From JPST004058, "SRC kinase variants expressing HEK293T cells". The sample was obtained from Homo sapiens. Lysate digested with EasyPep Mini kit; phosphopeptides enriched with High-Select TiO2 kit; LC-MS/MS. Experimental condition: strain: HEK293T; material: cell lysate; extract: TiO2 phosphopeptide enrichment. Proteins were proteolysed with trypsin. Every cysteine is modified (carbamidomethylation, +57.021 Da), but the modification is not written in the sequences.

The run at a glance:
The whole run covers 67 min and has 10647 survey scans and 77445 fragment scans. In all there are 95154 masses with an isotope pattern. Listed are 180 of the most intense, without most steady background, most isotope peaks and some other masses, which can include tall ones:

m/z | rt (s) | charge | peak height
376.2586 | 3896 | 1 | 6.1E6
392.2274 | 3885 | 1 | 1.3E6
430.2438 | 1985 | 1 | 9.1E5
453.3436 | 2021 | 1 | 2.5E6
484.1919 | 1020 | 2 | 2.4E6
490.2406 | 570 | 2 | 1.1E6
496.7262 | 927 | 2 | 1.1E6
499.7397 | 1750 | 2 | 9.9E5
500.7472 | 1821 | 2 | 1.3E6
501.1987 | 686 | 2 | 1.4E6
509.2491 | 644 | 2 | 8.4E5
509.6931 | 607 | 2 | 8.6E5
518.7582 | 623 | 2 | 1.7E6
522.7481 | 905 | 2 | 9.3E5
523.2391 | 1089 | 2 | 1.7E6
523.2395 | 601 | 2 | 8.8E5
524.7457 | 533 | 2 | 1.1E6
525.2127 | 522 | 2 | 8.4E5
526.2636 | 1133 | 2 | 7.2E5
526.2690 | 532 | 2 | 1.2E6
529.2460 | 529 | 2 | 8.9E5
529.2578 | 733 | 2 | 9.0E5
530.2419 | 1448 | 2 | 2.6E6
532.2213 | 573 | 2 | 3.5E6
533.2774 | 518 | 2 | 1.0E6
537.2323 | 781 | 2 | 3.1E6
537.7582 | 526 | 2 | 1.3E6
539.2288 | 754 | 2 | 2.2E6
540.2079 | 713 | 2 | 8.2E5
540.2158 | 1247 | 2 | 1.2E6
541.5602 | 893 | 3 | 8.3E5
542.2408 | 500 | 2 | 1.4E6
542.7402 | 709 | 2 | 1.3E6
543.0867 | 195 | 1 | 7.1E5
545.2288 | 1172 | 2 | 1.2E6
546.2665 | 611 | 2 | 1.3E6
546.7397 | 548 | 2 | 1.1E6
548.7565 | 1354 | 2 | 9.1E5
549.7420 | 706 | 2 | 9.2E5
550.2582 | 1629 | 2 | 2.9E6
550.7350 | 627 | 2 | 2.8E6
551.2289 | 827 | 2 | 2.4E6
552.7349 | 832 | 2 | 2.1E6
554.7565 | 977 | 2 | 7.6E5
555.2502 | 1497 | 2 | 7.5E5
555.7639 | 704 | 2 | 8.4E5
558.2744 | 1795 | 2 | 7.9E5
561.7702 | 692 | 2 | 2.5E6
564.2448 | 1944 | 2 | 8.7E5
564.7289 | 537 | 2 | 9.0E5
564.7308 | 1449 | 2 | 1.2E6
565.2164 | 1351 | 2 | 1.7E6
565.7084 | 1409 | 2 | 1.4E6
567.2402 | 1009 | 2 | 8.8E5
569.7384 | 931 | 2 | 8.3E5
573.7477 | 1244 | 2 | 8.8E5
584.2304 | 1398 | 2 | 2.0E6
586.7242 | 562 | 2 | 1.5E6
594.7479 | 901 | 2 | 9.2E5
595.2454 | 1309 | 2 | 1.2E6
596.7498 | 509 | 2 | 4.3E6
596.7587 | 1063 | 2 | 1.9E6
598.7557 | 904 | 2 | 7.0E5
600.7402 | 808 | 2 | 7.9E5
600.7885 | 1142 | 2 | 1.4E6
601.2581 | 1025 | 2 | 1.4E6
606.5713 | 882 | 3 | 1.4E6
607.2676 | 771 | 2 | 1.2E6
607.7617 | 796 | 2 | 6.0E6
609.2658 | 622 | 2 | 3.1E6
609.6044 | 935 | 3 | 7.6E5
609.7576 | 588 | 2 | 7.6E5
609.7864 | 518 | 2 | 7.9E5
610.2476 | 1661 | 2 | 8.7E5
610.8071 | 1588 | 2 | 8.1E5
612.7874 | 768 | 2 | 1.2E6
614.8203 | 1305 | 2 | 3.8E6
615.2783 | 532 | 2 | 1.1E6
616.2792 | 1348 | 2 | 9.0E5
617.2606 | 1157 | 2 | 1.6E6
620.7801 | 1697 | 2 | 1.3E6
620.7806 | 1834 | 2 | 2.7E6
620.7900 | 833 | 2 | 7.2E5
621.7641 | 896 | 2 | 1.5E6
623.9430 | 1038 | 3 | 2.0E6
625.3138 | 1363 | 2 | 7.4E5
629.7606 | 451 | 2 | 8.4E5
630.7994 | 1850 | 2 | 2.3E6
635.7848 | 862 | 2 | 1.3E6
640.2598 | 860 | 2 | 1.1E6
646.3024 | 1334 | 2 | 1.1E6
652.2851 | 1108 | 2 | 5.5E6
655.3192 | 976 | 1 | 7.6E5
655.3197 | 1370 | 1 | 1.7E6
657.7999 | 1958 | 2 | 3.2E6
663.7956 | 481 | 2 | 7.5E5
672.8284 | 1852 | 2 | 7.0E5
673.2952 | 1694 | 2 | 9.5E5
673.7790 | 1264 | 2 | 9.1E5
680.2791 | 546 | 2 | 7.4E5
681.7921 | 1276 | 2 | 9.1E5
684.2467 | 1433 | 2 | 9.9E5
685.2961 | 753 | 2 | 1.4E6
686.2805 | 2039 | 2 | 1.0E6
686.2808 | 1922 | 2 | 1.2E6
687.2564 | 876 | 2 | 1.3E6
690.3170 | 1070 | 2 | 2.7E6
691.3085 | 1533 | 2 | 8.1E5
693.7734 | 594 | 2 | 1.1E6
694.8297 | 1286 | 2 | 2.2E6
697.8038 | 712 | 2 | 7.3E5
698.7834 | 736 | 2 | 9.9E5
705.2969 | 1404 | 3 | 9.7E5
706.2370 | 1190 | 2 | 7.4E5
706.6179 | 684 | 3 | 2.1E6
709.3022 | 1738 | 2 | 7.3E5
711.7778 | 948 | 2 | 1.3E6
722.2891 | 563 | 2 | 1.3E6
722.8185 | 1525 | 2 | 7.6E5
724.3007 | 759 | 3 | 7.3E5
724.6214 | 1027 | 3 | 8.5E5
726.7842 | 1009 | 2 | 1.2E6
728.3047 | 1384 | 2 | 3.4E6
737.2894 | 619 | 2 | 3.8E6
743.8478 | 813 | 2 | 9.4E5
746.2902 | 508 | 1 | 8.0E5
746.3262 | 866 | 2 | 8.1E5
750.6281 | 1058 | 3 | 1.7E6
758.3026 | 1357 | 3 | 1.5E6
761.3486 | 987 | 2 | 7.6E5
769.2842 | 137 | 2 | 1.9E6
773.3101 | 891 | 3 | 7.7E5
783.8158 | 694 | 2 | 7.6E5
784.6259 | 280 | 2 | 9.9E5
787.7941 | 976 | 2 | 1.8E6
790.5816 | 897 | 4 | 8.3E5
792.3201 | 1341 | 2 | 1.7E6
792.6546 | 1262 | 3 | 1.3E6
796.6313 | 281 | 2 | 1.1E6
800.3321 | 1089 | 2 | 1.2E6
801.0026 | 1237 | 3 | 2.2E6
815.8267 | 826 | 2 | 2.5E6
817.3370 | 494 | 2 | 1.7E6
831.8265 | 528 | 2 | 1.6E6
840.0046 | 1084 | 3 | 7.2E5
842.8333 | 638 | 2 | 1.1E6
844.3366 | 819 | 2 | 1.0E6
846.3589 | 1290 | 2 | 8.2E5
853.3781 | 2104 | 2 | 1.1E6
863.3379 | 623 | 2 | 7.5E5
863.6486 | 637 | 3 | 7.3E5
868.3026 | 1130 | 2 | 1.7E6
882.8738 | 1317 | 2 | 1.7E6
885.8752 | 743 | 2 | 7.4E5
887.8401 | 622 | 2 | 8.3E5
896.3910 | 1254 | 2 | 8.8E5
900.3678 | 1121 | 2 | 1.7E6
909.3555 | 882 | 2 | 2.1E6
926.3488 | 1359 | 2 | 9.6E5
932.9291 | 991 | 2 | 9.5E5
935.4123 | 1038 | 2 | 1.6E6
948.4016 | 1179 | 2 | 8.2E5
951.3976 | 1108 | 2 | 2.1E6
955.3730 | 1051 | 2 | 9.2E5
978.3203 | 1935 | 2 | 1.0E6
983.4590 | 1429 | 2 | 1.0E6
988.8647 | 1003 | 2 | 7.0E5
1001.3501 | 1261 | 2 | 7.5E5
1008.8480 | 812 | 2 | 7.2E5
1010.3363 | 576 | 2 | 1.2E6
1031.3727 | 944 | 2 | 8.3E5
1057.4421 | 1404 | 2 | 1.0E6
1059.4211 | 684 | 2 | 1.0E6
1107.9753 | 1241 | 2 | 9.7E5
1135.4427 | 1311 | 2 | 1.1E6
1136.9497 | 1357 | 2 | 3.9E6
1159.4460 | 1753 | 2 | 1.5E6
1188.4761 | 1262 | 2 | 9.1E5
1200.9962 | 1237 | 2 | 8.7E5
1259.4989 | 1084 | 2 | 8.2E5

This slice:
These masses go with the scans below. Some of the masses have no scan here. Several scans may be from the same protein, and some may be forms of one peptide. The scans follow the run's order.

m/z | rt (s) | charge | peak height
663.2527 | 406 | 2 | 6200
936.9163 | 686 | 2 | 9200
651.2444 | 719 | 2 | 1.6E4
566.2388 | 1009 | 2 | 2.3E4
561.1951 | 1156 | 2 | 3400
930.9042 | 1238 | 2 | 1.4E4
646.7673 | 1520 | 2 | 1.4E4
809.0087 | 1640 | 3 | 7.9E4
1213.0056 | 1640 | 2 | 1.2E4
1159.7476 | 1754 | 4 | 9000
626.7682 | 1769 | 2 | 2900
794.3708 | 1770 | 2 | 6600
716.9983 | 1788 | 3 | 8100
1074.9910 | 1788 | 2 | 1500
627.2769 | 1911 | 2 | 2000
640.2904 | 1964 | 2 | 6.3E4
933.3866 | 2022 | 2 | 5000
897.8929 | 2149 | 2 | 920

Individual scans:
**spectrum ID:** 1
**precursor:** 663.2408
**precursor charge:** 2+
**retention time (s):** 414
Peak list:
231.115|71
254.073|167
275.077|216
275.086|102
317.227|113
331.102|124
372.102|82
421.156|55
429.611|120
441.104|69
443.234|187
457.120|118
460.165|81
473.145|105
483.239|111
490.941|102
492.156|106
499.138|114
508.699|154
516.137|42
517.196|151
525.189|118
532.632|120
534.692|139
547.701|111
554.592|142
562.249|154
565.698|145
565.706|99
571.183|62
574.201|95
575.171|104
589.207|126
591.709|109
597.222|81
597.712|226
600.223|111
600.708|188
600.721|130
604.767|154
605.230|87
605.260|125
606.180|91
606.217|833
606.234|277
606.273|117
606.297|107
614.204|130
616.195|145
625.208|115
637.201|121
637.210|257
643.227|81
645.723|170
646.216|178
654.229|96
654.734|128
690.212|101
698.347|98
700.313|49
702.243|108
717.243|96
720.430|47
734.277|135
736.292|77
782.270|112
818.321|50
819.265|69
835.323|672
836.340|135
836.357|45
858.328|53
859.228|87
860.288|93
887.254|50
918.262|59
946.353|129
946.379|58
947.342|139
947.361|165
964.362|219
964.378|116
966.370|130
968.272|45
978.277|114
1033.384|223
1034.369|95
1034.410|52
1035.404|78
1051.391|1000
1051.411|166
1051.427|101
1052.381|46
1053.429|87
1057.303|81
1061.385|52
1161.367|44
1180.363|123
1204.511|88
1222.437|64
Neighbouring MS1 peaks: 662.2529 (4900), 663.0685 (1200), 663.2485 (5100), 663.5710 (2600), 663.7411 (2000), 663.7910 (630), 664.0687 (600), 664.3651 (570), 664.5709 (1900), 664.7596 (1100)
Peptide candidates: {"NCSETQY(+79.97)ESK": "near certain, 99%"}
Protein: 14-3-3 protein gamma (YWHAG, P61981)
What each peak is:
275.08	b2
473.15	b4-H2O
517.20	y8-H2O²⁺
574.20	b5-H2O
575.17	b5-NH3
597.22	y9-H2O²⁺
597.71	y9-NH3²⁺
606.22	y4
654.23	prec-H2O²⁺
654.73	prec-NH3²⁺
702.24	b6-H2O
717.24	y5-NH3
734.28	y5
835.32	y6
946.35	y7-H2O
947.34	y7-NH3
964.36	y7
1033.38	y8-H2O
1034.37	y8-NH3
1051.39	y8
1161.37	b9-H2O

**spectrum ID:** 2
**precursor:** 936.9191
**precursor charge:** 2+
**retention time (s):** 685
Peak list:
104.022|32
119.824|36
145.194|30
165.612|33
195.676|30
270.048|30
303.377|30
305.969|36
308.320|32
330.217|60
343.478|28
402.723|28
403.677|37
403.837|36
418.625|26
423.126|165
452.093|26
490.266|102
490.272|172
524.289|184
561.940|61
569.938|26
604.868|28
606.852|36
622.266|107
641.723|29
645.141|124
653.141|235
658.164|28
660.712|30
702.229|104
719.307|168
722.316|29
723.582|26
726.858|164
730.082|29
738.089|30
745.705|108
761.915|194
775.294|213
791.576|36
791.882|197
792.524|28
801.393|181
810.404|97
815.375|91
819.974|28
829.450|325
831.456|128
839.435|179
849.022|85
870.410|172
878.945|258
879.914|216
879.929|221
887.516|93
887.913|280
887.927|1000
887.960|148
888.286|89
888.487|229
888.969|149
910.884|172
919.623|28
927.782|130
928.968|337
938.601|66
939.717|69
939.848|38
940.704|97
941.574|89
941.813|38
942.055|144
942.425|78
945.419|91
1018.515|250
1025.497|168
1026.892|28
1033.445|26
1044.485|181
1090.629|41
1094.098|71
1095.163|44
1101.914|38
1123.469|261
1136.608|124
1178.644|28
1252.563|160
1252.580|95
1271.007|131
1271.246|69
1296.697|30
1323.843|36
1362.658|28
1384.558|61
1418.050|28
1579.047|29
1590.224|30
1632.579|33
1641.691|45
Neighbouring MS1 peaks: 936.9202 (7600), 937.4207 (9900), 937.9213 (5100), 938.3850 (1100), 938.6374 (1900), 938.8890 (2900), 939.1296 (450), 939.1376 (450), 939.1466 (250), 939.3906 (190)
Peptide candidates: {"S(+79.97)SPAAKPGST(+79.97)PSRPSSAK": "toss-up, 40%", "S(+79.97)SPAAKPGS(+79.97)TPSRPSSAK": "long shot, 25%", "SS(+79.97)PAAKPGST(+79.97)PSRPSSAK": "long shot, 5%", "SS(+79.97)PAAKPGS(+79.97)TPSRPSSAK": "long shot, 5%", "another sequence or form": "long shot, 25%"}
Protein: Microtubule-associated protein RP/EB family member 2 (MAPRE2, Q15555)
What each peak is under the best match:
423.13	b4
719.31	b7
801.39	y16-NH3²⁺
829.45	y8
887.93	prec-H3PO4²⁺
1384.56	b13

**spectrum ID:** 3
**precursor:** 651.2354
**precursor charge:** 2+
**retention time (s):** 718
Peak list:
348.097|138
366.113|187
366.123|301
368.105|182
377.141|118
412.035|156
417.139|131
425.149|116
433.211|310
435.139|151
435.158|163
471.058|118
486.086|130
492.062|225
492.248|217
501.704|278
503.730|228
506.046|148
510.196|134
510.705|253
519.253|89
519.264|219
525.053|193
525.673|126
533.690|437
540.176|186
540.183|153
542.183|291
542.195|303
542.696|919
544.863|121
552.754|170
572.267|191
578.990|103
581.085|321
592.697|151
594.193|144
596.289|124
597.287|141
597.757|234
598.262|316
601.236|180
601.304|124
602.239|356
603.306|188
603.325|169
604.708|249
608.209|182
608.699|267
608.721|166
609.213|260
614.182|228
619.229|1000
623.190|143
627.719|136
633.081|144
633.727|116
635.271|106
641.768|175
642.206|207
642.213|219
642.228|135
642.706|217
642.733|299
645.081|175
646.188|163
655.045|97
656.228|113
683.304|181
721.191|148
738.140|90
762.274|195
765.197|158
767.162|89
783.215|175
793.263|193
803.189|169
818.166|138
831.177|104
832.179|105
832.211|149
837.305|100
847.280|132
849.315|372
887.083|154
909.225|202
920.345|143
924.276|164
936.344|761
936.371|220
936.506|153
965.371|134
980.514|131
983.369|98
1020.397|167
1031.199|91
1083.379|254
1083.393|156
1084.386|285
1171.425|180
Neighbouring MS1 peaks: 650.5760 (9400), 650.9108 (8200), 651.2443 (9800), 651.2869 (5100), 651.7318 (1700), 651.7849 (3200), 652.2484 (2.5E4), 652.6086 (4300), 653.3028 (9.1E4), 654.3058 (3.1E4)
Peptide candidates: {"SMM(+15.99)SSY(+79.97)SAADR": "near certain, 99%"}
Protein: Protein SON (SON, P18583)
What each peak is:
366.11	b3
435.14	b4-H2O
510.20	y9-CH4SO²⁺
519.25	y5
533.69	y9-NH3²⁺
540.18	b5
542.20	y9²⁺
602.24	prec-H3PO4²⁺
619.23	prec-CH4SO²⁺
642.23	prec-H2O²⁺
642.71	prec-NH3²⁺
762.27	y6
765.20	b6-H2O
783.22	b6
849.32	y7
936.34	y8
1083.38	y9
1084.39	y9 13C

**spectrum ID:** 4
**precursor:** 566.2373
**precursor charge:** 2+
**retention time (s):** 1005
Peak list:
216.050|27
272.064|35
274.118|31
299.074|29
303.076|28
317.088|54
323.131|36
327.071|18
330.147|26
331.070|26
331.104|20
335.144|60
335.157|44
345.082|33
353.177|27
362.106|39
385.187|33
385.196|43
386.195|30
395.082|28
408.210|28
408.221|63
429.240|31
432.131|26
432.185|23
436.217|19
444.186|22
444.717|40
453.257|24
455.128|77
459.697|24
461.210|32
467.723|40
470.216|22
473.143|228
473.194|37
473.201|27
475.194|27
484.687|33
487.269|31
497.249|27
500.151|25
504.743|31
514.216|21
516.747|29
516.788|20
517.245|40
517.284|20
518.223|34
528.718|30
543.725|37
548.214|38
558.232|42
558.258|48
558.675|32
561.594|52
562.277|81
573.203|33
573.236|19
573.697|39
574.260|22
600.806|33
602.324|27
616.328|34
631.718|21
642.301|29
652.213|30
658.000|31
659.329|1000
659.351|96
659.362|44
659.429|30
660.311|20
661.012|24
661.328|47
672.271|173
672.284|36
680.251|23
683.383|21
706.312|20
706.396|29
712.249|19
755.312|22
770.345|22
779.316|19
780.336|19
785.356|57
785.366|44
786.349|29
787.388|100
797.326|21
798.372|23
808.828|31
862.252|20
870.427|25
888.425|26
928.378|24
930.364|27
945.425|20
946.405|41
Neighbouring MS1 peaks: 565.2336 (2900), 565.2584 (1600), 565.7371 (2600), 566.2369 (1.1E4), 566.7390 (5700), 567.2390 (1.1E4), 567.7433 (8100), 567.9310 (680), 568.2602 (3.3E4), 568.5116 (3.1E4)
Peptide candidates: {"Y(+79.97)TQPNICR": "near certain, 99%"}
Protein: DNA replication licensing factor MCM6 (MCM6, Q14566)
What each peak is:
317.09	a2
327.07	b2-H2O
335.14	y2
345.08	b2
444.72	y7²⁺
455.13	b3-H2O
473.14	b3
517.25	prec-H3PO4²⁺
562.28	y4
642.30	y5-NH3
659.33	y5
779.32	b6-H2O
787.39	y6
797.33	b6
870.43	y7-H2O
888.43	y7

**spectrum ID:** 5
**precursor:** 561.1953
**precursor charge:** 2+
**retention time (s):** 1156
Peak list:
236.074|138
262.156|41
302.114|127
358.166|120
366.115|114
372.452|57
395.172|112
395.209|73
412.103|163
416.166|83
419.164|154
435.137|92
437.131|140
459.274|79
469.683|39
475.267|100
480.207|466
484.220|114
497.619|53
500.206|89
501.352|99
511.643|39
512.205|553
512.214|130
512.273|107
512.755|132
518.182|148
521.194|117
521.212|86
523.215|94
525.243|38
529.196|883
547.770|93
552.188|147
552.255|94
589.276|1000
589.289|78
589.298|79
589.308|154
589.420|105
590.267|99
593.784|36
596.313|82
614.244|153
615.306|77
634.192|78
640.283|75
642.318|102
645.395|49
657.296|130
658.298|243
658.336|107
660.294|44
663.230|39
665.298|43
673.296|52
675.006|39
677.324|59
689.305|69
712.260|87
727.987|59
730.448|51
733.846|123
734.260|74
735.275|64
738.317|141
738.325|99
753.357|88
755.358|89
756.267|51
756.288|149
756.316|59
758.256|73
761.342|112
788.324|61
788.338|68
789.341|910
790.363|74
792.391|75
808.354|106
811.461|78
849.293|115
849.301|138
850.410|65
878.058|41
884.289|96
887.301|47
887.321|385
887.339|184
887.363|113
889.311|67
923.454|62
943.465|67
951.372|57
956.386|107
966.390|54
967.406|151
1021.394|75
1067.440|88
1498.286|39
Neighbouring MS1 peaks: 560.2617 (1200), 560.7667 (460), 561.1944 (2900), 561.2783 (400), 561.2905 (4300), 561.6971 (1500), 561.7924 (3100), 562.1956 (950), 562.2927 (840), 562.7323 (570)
Peptide candidates: {"SM(+15.99)MS(+79.97)PMADR": "near certain, 99%"}
Protein: Protein SON (SON, P18583)
What each peak is:
366.12	b3
395.17	y7-H3PO4²⁺
435.14	b4-H3PO4
512.21	prec-H3PO4²⁺
529.20	prec-CH4SO²⁺
552.19	prec-H2O²⁺
589.28	y5
658.30	y6-H3PO4
663.23	b6-H3PO4
734.26	b7-H3PO4
756.27	y6
789.34	y7-H3PO4
849.29	b8-H3PO4
887.32	y7

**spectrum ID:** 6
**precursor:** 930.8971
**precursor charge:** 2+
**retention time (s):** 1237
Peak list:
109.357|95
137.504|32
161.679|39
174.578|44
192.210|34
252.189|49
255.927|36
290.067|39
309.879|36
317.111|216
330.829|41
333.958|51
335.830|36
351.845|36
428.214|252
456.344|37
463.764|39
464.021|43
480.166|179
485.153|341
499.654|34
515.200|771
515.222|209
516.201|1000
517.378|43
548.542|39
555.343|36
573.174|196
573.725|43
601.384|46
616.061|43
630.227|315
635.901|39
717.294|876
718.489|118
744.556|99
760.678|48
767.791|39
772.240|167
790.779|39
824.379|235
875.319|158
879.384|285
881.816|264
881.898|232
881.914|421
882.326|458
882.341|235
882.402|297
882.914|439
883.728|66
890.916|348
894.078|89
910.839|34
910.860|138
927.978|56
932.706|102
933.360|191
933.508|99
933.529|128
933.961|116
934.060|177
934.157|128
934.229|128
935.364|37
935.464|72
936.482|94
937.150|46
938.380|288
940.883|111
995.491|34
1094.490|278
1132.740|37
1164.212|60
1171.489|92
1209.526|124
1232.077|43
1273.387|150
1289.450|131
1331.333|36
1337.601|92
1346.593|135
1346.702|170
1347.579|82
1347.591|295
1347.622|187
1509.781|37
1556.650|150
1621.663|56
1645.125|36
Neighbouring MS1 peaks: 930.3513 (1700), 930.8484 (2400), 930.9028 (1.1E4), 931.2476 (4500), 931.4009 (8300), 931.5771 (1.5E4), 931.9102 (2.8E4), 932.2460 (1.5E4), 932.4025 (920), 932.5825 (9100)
Peptide candidates: {"LAQDPY(+79.97)RLGHDPY(+79.97)R": "very likely, 90%"}
Protein: Protein SON (SON, P18583)
What each peak is:
428.21	b4
515.20	y3
630.23	y4
717.29	y10²⁺
881.91	prec-H3PO4²⁺
1094.49	b9
1346.59	b11

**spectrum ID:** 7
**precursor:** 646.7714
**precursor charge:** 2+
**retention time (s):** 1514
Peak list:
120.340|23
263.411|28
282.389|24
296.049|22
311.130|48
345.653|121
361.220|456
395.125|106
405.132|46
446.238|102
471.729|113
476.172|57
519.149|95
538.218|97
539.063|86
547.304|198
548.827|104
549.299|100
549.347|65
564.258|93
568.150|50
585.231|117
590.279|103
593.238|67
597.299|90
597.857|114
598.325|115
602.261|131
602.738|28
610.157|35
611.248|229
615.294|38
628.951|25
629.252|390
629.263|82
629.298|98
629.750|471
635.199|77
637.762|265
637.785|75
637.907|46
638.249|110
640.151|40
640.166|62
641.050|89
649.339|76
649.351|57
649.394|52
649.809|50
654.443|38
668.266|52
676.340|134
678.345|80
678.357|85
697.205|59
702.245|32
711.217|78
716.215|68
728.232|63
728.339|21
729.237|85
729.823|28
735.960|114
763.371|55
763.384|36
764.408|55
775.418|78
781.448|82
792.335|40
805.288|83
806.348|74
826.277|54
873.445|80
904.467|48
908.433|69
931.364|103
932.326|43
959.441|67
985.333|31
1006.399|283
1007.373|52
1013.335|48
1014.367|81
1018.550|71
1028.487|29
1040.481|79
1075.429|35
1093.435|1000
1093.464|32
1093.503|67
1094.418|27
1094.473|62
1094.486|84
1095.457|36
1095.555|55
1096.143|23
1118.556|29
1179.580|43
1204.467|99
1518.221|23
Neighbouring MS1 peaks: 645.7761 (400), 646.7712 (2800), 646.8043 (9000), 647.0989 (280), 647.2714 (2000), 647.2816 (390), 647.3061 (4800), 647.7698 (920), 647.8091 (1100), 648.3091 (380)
Peptide candidates: {"AQSY(+79.97)DTWVSR": "near certain, 99%"}
Protein: Lysine-specific demethylase 5A (KDM5A, P29375)
What each peak is:
361.22	y3
538.22	y8-H2O²⁺
547.30	y4
602.74	y9-NH3²⁺
611.25	y9²⁺
637.76	prec-H2O²⁺
638.25	prec-NH3²⁺
728.23	b6-H2O
763.37	y6
932.33	b7
1006.40	y7
1014.37	b8-NH3
1075.43	y8-H2O
1093.44	y8
1204.47	y9-NH3

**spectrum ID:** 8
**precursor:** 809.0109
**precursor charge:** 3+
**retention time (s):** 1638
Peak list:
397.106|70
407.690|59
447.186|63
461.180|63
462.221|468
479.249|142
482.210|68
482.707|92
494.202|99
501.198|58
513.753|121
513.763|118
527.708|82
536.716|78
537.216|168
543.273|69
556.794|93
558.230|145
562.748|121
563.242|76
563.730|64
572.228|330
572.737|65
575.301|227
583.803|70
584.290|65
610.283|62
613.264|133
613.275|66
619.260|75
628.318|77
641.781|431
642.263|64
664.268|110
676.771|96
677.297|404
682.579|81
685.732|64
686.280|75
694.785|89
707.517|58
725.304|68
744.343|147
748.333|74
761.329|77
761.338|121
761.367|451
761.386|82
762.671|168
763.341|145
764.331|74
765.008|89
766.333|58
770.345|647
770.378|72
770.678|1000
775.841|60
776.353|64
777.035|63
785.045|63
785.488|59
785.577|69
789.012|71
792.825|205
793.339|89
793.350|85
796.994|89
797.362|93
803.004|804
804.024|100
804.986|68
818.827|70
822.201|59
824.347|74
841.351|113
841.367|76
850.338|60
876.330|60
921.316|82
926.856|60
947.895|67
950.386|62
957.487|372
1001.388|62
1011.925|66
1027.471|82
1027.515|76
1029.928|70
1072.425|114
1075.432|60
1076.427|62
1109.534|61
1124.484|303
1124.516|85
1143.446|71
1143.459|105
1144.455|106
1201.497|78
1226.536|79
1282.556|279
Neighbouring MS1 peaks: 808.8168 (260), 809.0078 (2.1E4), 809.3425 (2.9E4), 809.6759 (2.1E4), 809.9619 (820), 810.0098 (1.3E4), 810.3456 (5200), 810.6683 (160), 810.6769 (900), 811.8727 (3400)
Peptide candidates: {"EMEHNTVCAAGTS(+79.97)PVGEIGEEK": "near certain, 98%"}
Protein: Protein SON (SON, P18583)
What each peak is:
462.22	y4
479.25	y9²⁺
501.20	b8²⁺
513.76	y10-H3PO4²⁺
527.71	b9-H2O²⁺
536.72	b9²⁺
562.75	y10²⁺
572.23	b10²⁺
575.30	y5
613.28	y11²⁺
628.32	y13-H3PO4²⁺
641.78	y12²⁺
642.26	b12-H2O²⁺
677.30	y13²⁺
744.34	y7-NH3
761.37	y7
776.35	prec-H3PO4³⁺
792.83	y15²⁺
803.00	prec-H2O³⁺
841.35	b7
957.49	y9
1001.39	b8
1072.43	b9
1075.43	b20²⁺
1124.48	y10
1143.46	b10
1144.46	b10 13C
1282.56	y12

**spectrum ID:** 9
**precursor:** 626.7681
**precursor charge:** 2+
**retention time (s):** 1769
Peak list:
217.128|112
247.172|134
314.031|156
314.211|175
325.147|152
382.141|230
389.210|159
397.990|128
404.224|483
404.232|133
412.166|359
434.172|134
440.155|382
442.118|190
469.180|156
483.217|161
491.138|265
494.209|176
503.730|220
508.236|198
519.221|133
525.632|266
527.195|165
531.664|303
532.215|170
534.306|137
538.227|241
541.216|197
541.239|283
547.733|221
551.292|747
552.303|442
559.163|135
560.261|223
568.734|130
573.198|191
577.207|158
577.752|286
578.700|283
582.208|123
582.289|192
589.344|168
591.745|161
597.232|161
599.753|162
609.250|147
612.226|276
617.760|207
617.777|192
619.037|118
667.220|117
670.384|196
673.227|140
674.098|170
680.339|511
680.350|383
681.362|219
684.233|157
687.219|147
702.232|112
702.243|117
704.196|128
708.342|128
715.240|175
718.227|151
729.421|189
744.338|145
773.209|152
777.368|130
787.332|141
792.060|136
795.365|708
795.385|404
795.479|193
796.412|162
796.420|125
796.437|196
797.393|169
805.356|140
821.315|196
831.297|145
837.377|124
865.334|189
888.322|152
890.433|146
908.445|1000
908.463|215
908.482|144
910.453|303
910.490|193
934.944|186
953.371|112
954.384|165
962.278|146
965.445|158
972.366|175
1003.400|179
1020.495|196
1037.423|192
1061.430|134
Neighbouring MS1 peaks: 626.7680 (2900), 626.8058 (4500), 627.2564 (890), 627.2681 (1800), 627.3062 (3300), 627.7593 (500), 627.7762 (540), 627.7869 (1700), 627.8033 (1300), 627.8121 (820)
Peptide candidates: {"Y(+79.97)TLDEFGTAR": "near certain, 98%"}
Protein: Conserved oligomeric Golgi complex subunit 6 (COG6, Q9Y2V7)
What each peak is:
404.22	y4
440.16	b3-H2O
551.29	y5
573.20	b4
617.76	prec-H2O²⁺
680.34	y6
684.23	b5-H2O
702.24	b5
795.37	y7
831.30	b6-H2O
888.32	b7-H2O
890.43	y8-H2O
908.45	y8

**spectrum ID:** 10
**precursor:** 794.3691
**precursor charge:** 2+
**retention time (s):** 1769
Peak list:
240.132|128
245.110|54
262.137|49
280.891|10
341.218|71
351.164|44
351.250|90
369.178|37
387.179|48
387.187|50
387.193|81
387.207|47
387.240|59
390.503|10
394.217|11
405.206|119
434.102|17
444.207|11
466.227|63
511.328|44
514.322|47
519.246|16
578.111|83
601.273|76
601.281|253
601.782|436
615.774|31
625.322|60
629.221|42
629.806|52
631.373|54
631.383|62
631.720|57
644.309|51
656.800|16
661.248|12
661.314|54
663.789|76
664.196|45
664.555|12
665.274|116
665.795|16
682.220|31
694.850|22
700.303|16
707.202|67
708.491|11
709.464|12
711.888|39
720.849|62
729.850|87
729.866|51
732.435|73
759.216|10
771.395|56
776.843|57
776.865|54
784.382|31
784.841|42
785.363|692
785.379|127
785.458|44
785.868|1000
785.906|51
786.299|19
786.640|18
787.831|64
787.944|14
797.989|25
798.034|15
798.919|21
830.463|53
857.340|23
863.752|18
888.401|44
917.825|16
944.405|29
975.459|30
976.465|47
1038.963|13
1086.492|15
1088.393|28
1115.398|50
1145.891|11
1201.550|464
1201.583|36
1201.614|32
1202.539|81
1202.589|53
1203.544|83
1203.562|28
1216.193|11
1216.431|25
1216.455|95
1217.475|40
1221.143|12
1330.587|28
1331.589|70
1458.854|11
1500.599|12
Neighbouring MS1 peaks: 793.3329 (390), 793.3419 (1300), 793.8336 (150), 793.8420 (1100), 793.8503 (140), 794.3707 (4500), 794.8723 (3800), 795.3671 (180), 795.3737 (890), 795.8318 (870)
Peptide candidates: {"EKEPEY(+79.97)TLLTER": "near certain, 99%"}
Protein: Double-stranded RNA-binding protein Staufen homolog 1 (STAU1, O95793)
What each peak is:
240.13	b2-H2O
369.18	b3-H2O
387.19	b3
387.19	y3-H2O
405.21	y3
466.23	b4-H2O
601.28	y9²⁺
631.37	y5
656.80	y10-H2O²⁺
665.80	y10²⁺
720.85	y11-H2O²⁺
729.85	y11²⁺
732.44	y6
785.36	prec-H2O²⁺
785.87	prec-NH3²⁺
975.46	y7
1086.49	y8-H2O
1201.55	y9
1330.59	y10

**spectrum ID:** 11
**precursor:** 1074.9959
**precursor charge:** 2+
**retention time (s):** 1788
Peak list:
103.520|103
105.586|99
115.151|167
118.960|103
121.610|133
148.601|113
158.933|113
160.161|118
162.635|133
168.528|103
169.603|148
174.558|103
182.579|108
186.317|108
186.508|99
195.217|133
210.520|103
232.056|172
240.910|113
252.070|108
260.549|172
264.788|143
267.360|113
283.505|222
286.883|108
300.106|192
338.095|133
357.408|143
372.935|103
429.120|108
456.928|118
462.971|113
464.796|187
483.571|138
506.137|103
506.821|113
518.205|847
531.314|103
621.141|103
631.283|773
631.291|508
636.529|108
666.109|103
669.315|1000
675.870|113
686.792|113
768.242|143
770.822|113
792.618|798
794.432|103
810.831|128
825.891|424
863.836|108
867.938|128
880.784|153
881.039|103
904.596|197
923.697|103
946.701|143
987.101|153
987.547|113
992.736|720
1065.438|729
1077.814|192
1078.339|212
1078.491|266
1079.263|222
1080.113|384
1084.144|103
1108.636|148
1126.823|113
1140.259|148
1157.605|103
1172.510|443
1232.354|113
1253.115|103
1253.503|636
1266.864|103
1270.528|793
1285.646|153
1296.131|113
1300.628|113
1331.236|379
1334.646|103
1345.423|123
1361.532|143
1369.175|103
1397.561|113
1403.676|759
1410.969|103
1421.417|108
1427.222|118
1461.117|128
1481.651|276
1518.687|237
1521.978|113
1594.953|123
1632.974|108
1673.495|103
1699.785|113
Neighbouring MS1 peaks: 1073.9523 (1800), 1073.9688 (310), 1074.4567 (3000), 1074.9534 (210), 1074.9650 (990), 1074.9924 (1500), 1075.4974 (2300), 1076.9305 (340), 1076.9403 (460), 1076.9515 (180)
Peptide candidates: {"LGQSDPAPLQHQMDIY(+79.97)QK": "very likely, 90%"}
Protein: Transketolase (TKT, P29401)
What each peak is:
518.21	y3
631.28	y4
669.32	b7
1253.50	y9-NH3
1270.53	y9
1403.68	b13
1518.69	b14

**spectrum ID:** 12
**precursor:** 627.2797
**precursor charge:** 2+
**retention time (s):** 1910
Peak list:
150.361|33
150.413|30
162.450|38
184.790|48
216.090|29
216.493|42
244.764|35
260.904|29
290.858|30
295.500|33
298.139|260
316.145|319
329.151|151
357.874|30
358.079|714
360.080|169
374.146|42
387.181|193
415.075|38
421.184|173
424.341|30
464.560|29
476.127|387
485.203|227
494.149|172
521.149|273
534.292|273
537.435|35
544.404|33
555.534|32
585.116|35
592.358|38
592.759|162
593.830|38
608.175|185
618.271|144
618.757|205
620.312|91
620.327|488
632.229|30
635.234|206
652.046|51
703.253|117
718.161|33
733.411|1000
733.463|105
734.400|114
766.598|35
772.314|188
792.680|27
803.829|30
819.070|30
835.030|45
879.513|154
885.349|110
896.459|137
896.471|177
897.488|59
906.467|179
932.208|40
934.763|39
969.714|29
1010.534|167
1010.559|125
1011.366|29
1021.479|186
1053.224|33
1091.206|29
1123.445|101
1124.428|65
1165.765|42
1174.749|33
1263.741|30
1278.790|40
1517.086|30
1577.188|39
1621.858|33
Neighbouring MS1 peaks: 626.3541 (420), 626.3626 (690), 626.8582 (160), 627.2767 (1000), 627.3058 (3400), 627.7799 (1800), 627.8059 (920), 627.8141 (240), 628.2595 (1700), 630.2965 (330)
Peptide candidates: {"Y(+79.97)NYLSLDSAK": "very likely, 90%"}
Protein: Unconventional myosin-Ib (MYO1B, O43795)
What each peak is:
358.08	b2
521.15	b3
618.27	prec-H2O²⁺
618.76	prec-NH3²⁺
620.33	y6
703.25	b5-H2O
733.41	y7
896.47	y8
1010.53	y9

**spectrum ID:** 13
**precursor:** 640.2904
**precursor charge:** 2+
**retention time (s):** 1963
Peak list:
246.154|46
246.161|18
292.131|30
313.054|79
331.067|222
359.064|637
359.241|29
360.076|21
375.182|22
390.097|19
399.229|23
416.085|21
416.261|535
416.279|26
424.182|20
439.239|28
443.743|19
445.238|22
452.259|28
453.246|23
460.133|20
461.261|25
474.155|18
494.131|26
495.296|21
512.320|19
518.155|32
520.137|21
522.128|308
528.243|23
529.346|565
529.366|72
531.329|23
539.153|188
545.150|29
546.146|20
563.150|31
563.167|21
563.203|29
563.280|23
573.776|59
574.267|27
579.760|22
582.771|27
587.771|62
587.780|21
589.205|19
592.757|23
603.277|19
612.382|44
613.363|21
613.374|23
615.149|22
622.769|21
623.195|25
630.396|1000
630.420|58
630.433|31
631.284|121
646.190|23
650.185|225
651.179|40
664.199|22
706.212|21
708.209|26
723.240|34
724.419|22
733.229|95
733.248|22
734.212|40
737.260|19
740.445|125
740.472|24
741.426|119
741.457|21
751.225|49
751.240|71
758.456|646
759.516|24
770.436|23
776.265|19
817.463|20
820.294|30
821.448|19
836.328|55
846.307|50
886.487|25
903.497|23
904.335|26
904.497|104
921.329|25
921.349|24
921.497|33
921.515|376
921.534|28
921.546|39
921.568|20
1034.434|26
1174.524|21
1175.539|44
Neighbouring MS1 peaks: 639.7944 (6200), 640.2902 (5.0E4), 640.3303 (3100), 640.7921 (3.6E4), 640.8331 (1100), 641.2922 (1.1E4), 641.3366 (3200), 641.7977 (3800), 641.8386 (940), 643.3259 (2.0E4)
Peptide candidates: {"DY(+79.97)YQTLGLAR": "near certain, 99%"}
Protein: DnaJ homolog subfamily B member 1 (DNAJB1, P25685)
What each peak is:
246.15	y2
292.13	internal YQ
331.07	a2
359.06	b2
359.24	y3
399.23	y4-NH3
416.26	y4
452.26	y8-H2O²⁺
461.26	y8²⁺
494.13	a3
512.32	y5-NH3
522.13	b3
529.35	y5
573.78	y9-H2O²⁺
574.27	y9-NH3²⁺
582.77	y9²⁺
612.38	y6-H2O
613.36	y6-NH3
630.40	y6
631.28	prec-H2O²⁺
650.19	b4
723.24	a5
733.23	b5-H2O
734.21	b5-NH3
740.45	y7-H2O
741.43	y7-NH3
751.24	b5
758.46	y7
846.31	b6-H2O
903.50	y8-H2O
904.50	y8-NH3
921.33	b7
921.52	y8
1034.43	b8

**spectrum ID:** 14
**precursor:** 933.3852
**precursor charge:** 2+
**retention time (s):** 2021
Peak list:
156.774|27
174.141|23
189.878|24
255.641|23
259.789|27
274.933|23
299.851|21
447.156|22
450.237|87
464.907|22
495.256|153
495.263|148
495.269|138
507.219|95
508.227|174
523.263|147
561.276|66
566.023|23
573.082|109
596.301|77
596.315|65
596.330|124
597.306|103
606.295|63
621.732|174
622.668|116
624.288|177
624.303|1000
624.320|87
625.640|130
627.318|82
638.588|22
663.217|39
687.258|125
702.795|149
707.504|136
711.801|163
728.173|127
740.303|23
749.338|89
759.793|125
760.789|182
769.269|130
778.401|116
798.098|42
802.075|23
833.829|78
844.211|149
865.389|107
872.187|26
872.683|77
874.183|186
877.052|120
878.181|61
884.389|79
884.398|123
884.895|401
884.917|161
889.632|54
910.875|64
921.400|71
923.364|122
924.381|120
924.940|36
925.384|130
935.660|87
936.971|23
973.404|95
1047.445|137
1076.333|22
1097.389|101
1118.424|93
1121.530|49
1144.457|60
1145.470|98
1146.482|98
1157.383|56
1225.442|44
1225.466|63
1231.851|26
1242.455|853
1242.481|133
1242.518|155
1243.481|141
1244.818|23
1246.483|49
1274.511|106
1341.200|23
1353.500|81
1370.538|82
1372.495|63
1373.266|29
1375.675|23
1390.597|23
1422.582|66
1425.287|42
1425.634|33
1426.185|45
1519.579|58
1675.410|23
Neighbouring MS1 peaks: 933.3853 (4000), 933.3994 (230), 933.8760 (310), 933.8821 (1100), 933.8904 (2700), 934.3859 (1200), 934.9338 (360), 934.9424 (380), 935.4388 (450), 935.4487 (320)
Peptide candidates: {"VTFFEPGS(+79.97)GDENGTSNK": "very likely, 85%", "another sequence or form": "long shot, 15%"}
Protein: Double-stranded RNA-binding protein Staufen homolog 1 (STAU1, O95793)
What each peak is:
495.26	b4
606.30	b5-H2O
621.73	y12²⁺
624.30	b5
749.34	y7
759.79	y14²⁺
884.40	prec-H3PO4²⁺
921.40	y9
924.38	prec-H2O²⁺
1047.45	y11-H3PO4
1225.44	y12-NH3
1242.46	y12
1246.48	b11
1353.50	y13-H2O

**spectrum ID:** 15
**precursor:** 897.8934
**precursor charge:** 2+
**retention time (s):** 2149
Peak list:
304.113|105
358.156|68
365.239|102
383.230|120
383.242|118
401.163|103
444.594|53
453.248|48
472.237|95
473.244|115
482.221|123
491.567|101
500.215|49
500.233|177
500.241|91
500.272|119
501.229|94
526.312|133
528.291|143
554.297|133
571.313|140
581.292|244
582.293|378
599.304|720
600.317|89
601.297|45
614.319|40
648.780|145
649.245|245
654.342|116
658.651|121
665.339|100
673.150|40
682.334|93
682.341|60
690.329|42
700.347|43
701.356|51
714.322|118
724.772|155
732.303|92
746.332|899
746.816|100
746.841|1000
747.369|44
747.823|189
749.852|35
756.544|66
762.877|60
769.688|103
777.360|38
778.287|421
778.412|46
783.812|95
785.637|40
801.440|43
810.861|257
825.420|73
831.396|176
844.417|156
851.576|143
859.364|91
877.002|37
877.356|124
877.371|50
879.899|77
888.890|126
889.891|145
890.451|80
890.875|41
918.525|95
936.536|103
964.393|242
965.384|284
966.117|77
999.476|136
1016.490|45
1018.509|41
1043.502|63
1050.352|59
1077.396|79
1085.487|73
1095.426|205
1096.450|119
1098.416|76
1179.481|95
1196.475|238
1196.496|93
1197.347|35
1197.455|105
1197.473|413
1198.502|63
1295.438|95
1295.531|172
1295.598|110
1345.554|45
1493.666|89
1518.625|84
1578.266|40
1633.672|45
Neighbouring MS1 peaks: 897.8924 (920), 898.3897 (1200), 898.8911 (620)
Peptide candidates: {"SSEPVVTMSVEY(+79.97)QMK": "near certain, 99%"}
Protein: Protein SON (SON, P18583)
What each peak is:
304.11	b3
401.16	b4
472.24	a5
482.22	b5-H2O
500.23	b5
571.31	a6
581.29	b6-H2O
599.30	b6
649.25	y4
682.34	b7-H2O
700.35	b7
746.33	y12²⁺
778.29	y5
810.86	y13²⁺
831.40	b8
877.36	y6
888.89	prec-H2O²⁺
964.39	y7
999.48	b10-H2O
1077.40	y8-H2O
1095.43	y8
1196.48	y9
1295.53	y10

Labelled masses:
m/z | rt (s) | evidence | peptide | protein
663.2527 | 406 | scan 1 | NCSETQY(+79.97)ESK | YWHAG
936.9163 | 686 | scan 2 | S(+79.97)SPAAKPGST(+79.97)PSRPSSAK (site uncertain) | MAPRE2
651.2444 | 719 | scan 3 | SMM(+15.99)SSY(+79.97)SAADR | SON
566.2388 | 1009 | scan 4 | Y(+79.97)TQPNICR | MCM6
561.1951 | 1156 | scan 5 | SM(+15.99)MS(+79.97)PMADR | SON
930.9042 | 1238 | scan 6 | LAQDPY(+79.97)RLGHDPY(+79.97)R | SON
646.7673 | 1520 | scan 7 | AQSY(+79.97)DTWVSR | KDM5A
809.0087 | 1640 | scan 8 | EMEHNTVCAAGTS(+79.97)PVGEIGEEK | SON
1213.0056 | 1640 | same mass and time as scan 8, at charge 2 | EMEHNTVCAAGTS(+79.97)PVGEIGEEK | SON
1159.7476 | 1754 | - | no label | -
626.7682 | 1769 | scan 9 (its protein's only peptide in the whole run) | Y(+79.97)TLDEFGTAR | COG6 (rests on one peptide)
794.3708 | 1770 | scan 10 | EKEPEY(+79.97)TLLTER | STAU1
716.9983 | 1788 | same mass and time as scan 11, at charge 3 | LGQSDPAPLQHQMDIY(+79.97)QK | TKT
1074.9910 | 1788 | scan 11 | LGQSDPAPLQHQMDIY(+79.97)QK | TKT
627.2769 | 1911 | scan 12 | Y(+79.97)NYLSLDSAK | MYO1B
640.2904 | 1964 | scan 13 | DY(+79.97)YQTLGLAR | DNAJB1
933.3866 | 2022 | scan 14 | VTFFEPGS(+79.97)GDENGTSNK | STAU1
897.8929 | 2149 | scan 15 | SSEPVVTMSVEY(+79.97)QMK | SON

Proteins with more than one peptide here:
- Scans 3, 5, 6, 8 and 15: 5 peptides of Protein SON (SON, P18583). These scans cover residues 259-273, 923-936, 1073-1081, 1091-1101 and 1544-1565 of its 2426 residues.
- Scans 10 and 14: 2 peptides of Double-stranded RNA-binding protein Staufen homolog 1 (STAU1, O95793). These scans cover residues 300-311 and 383-399 of its 577 residues.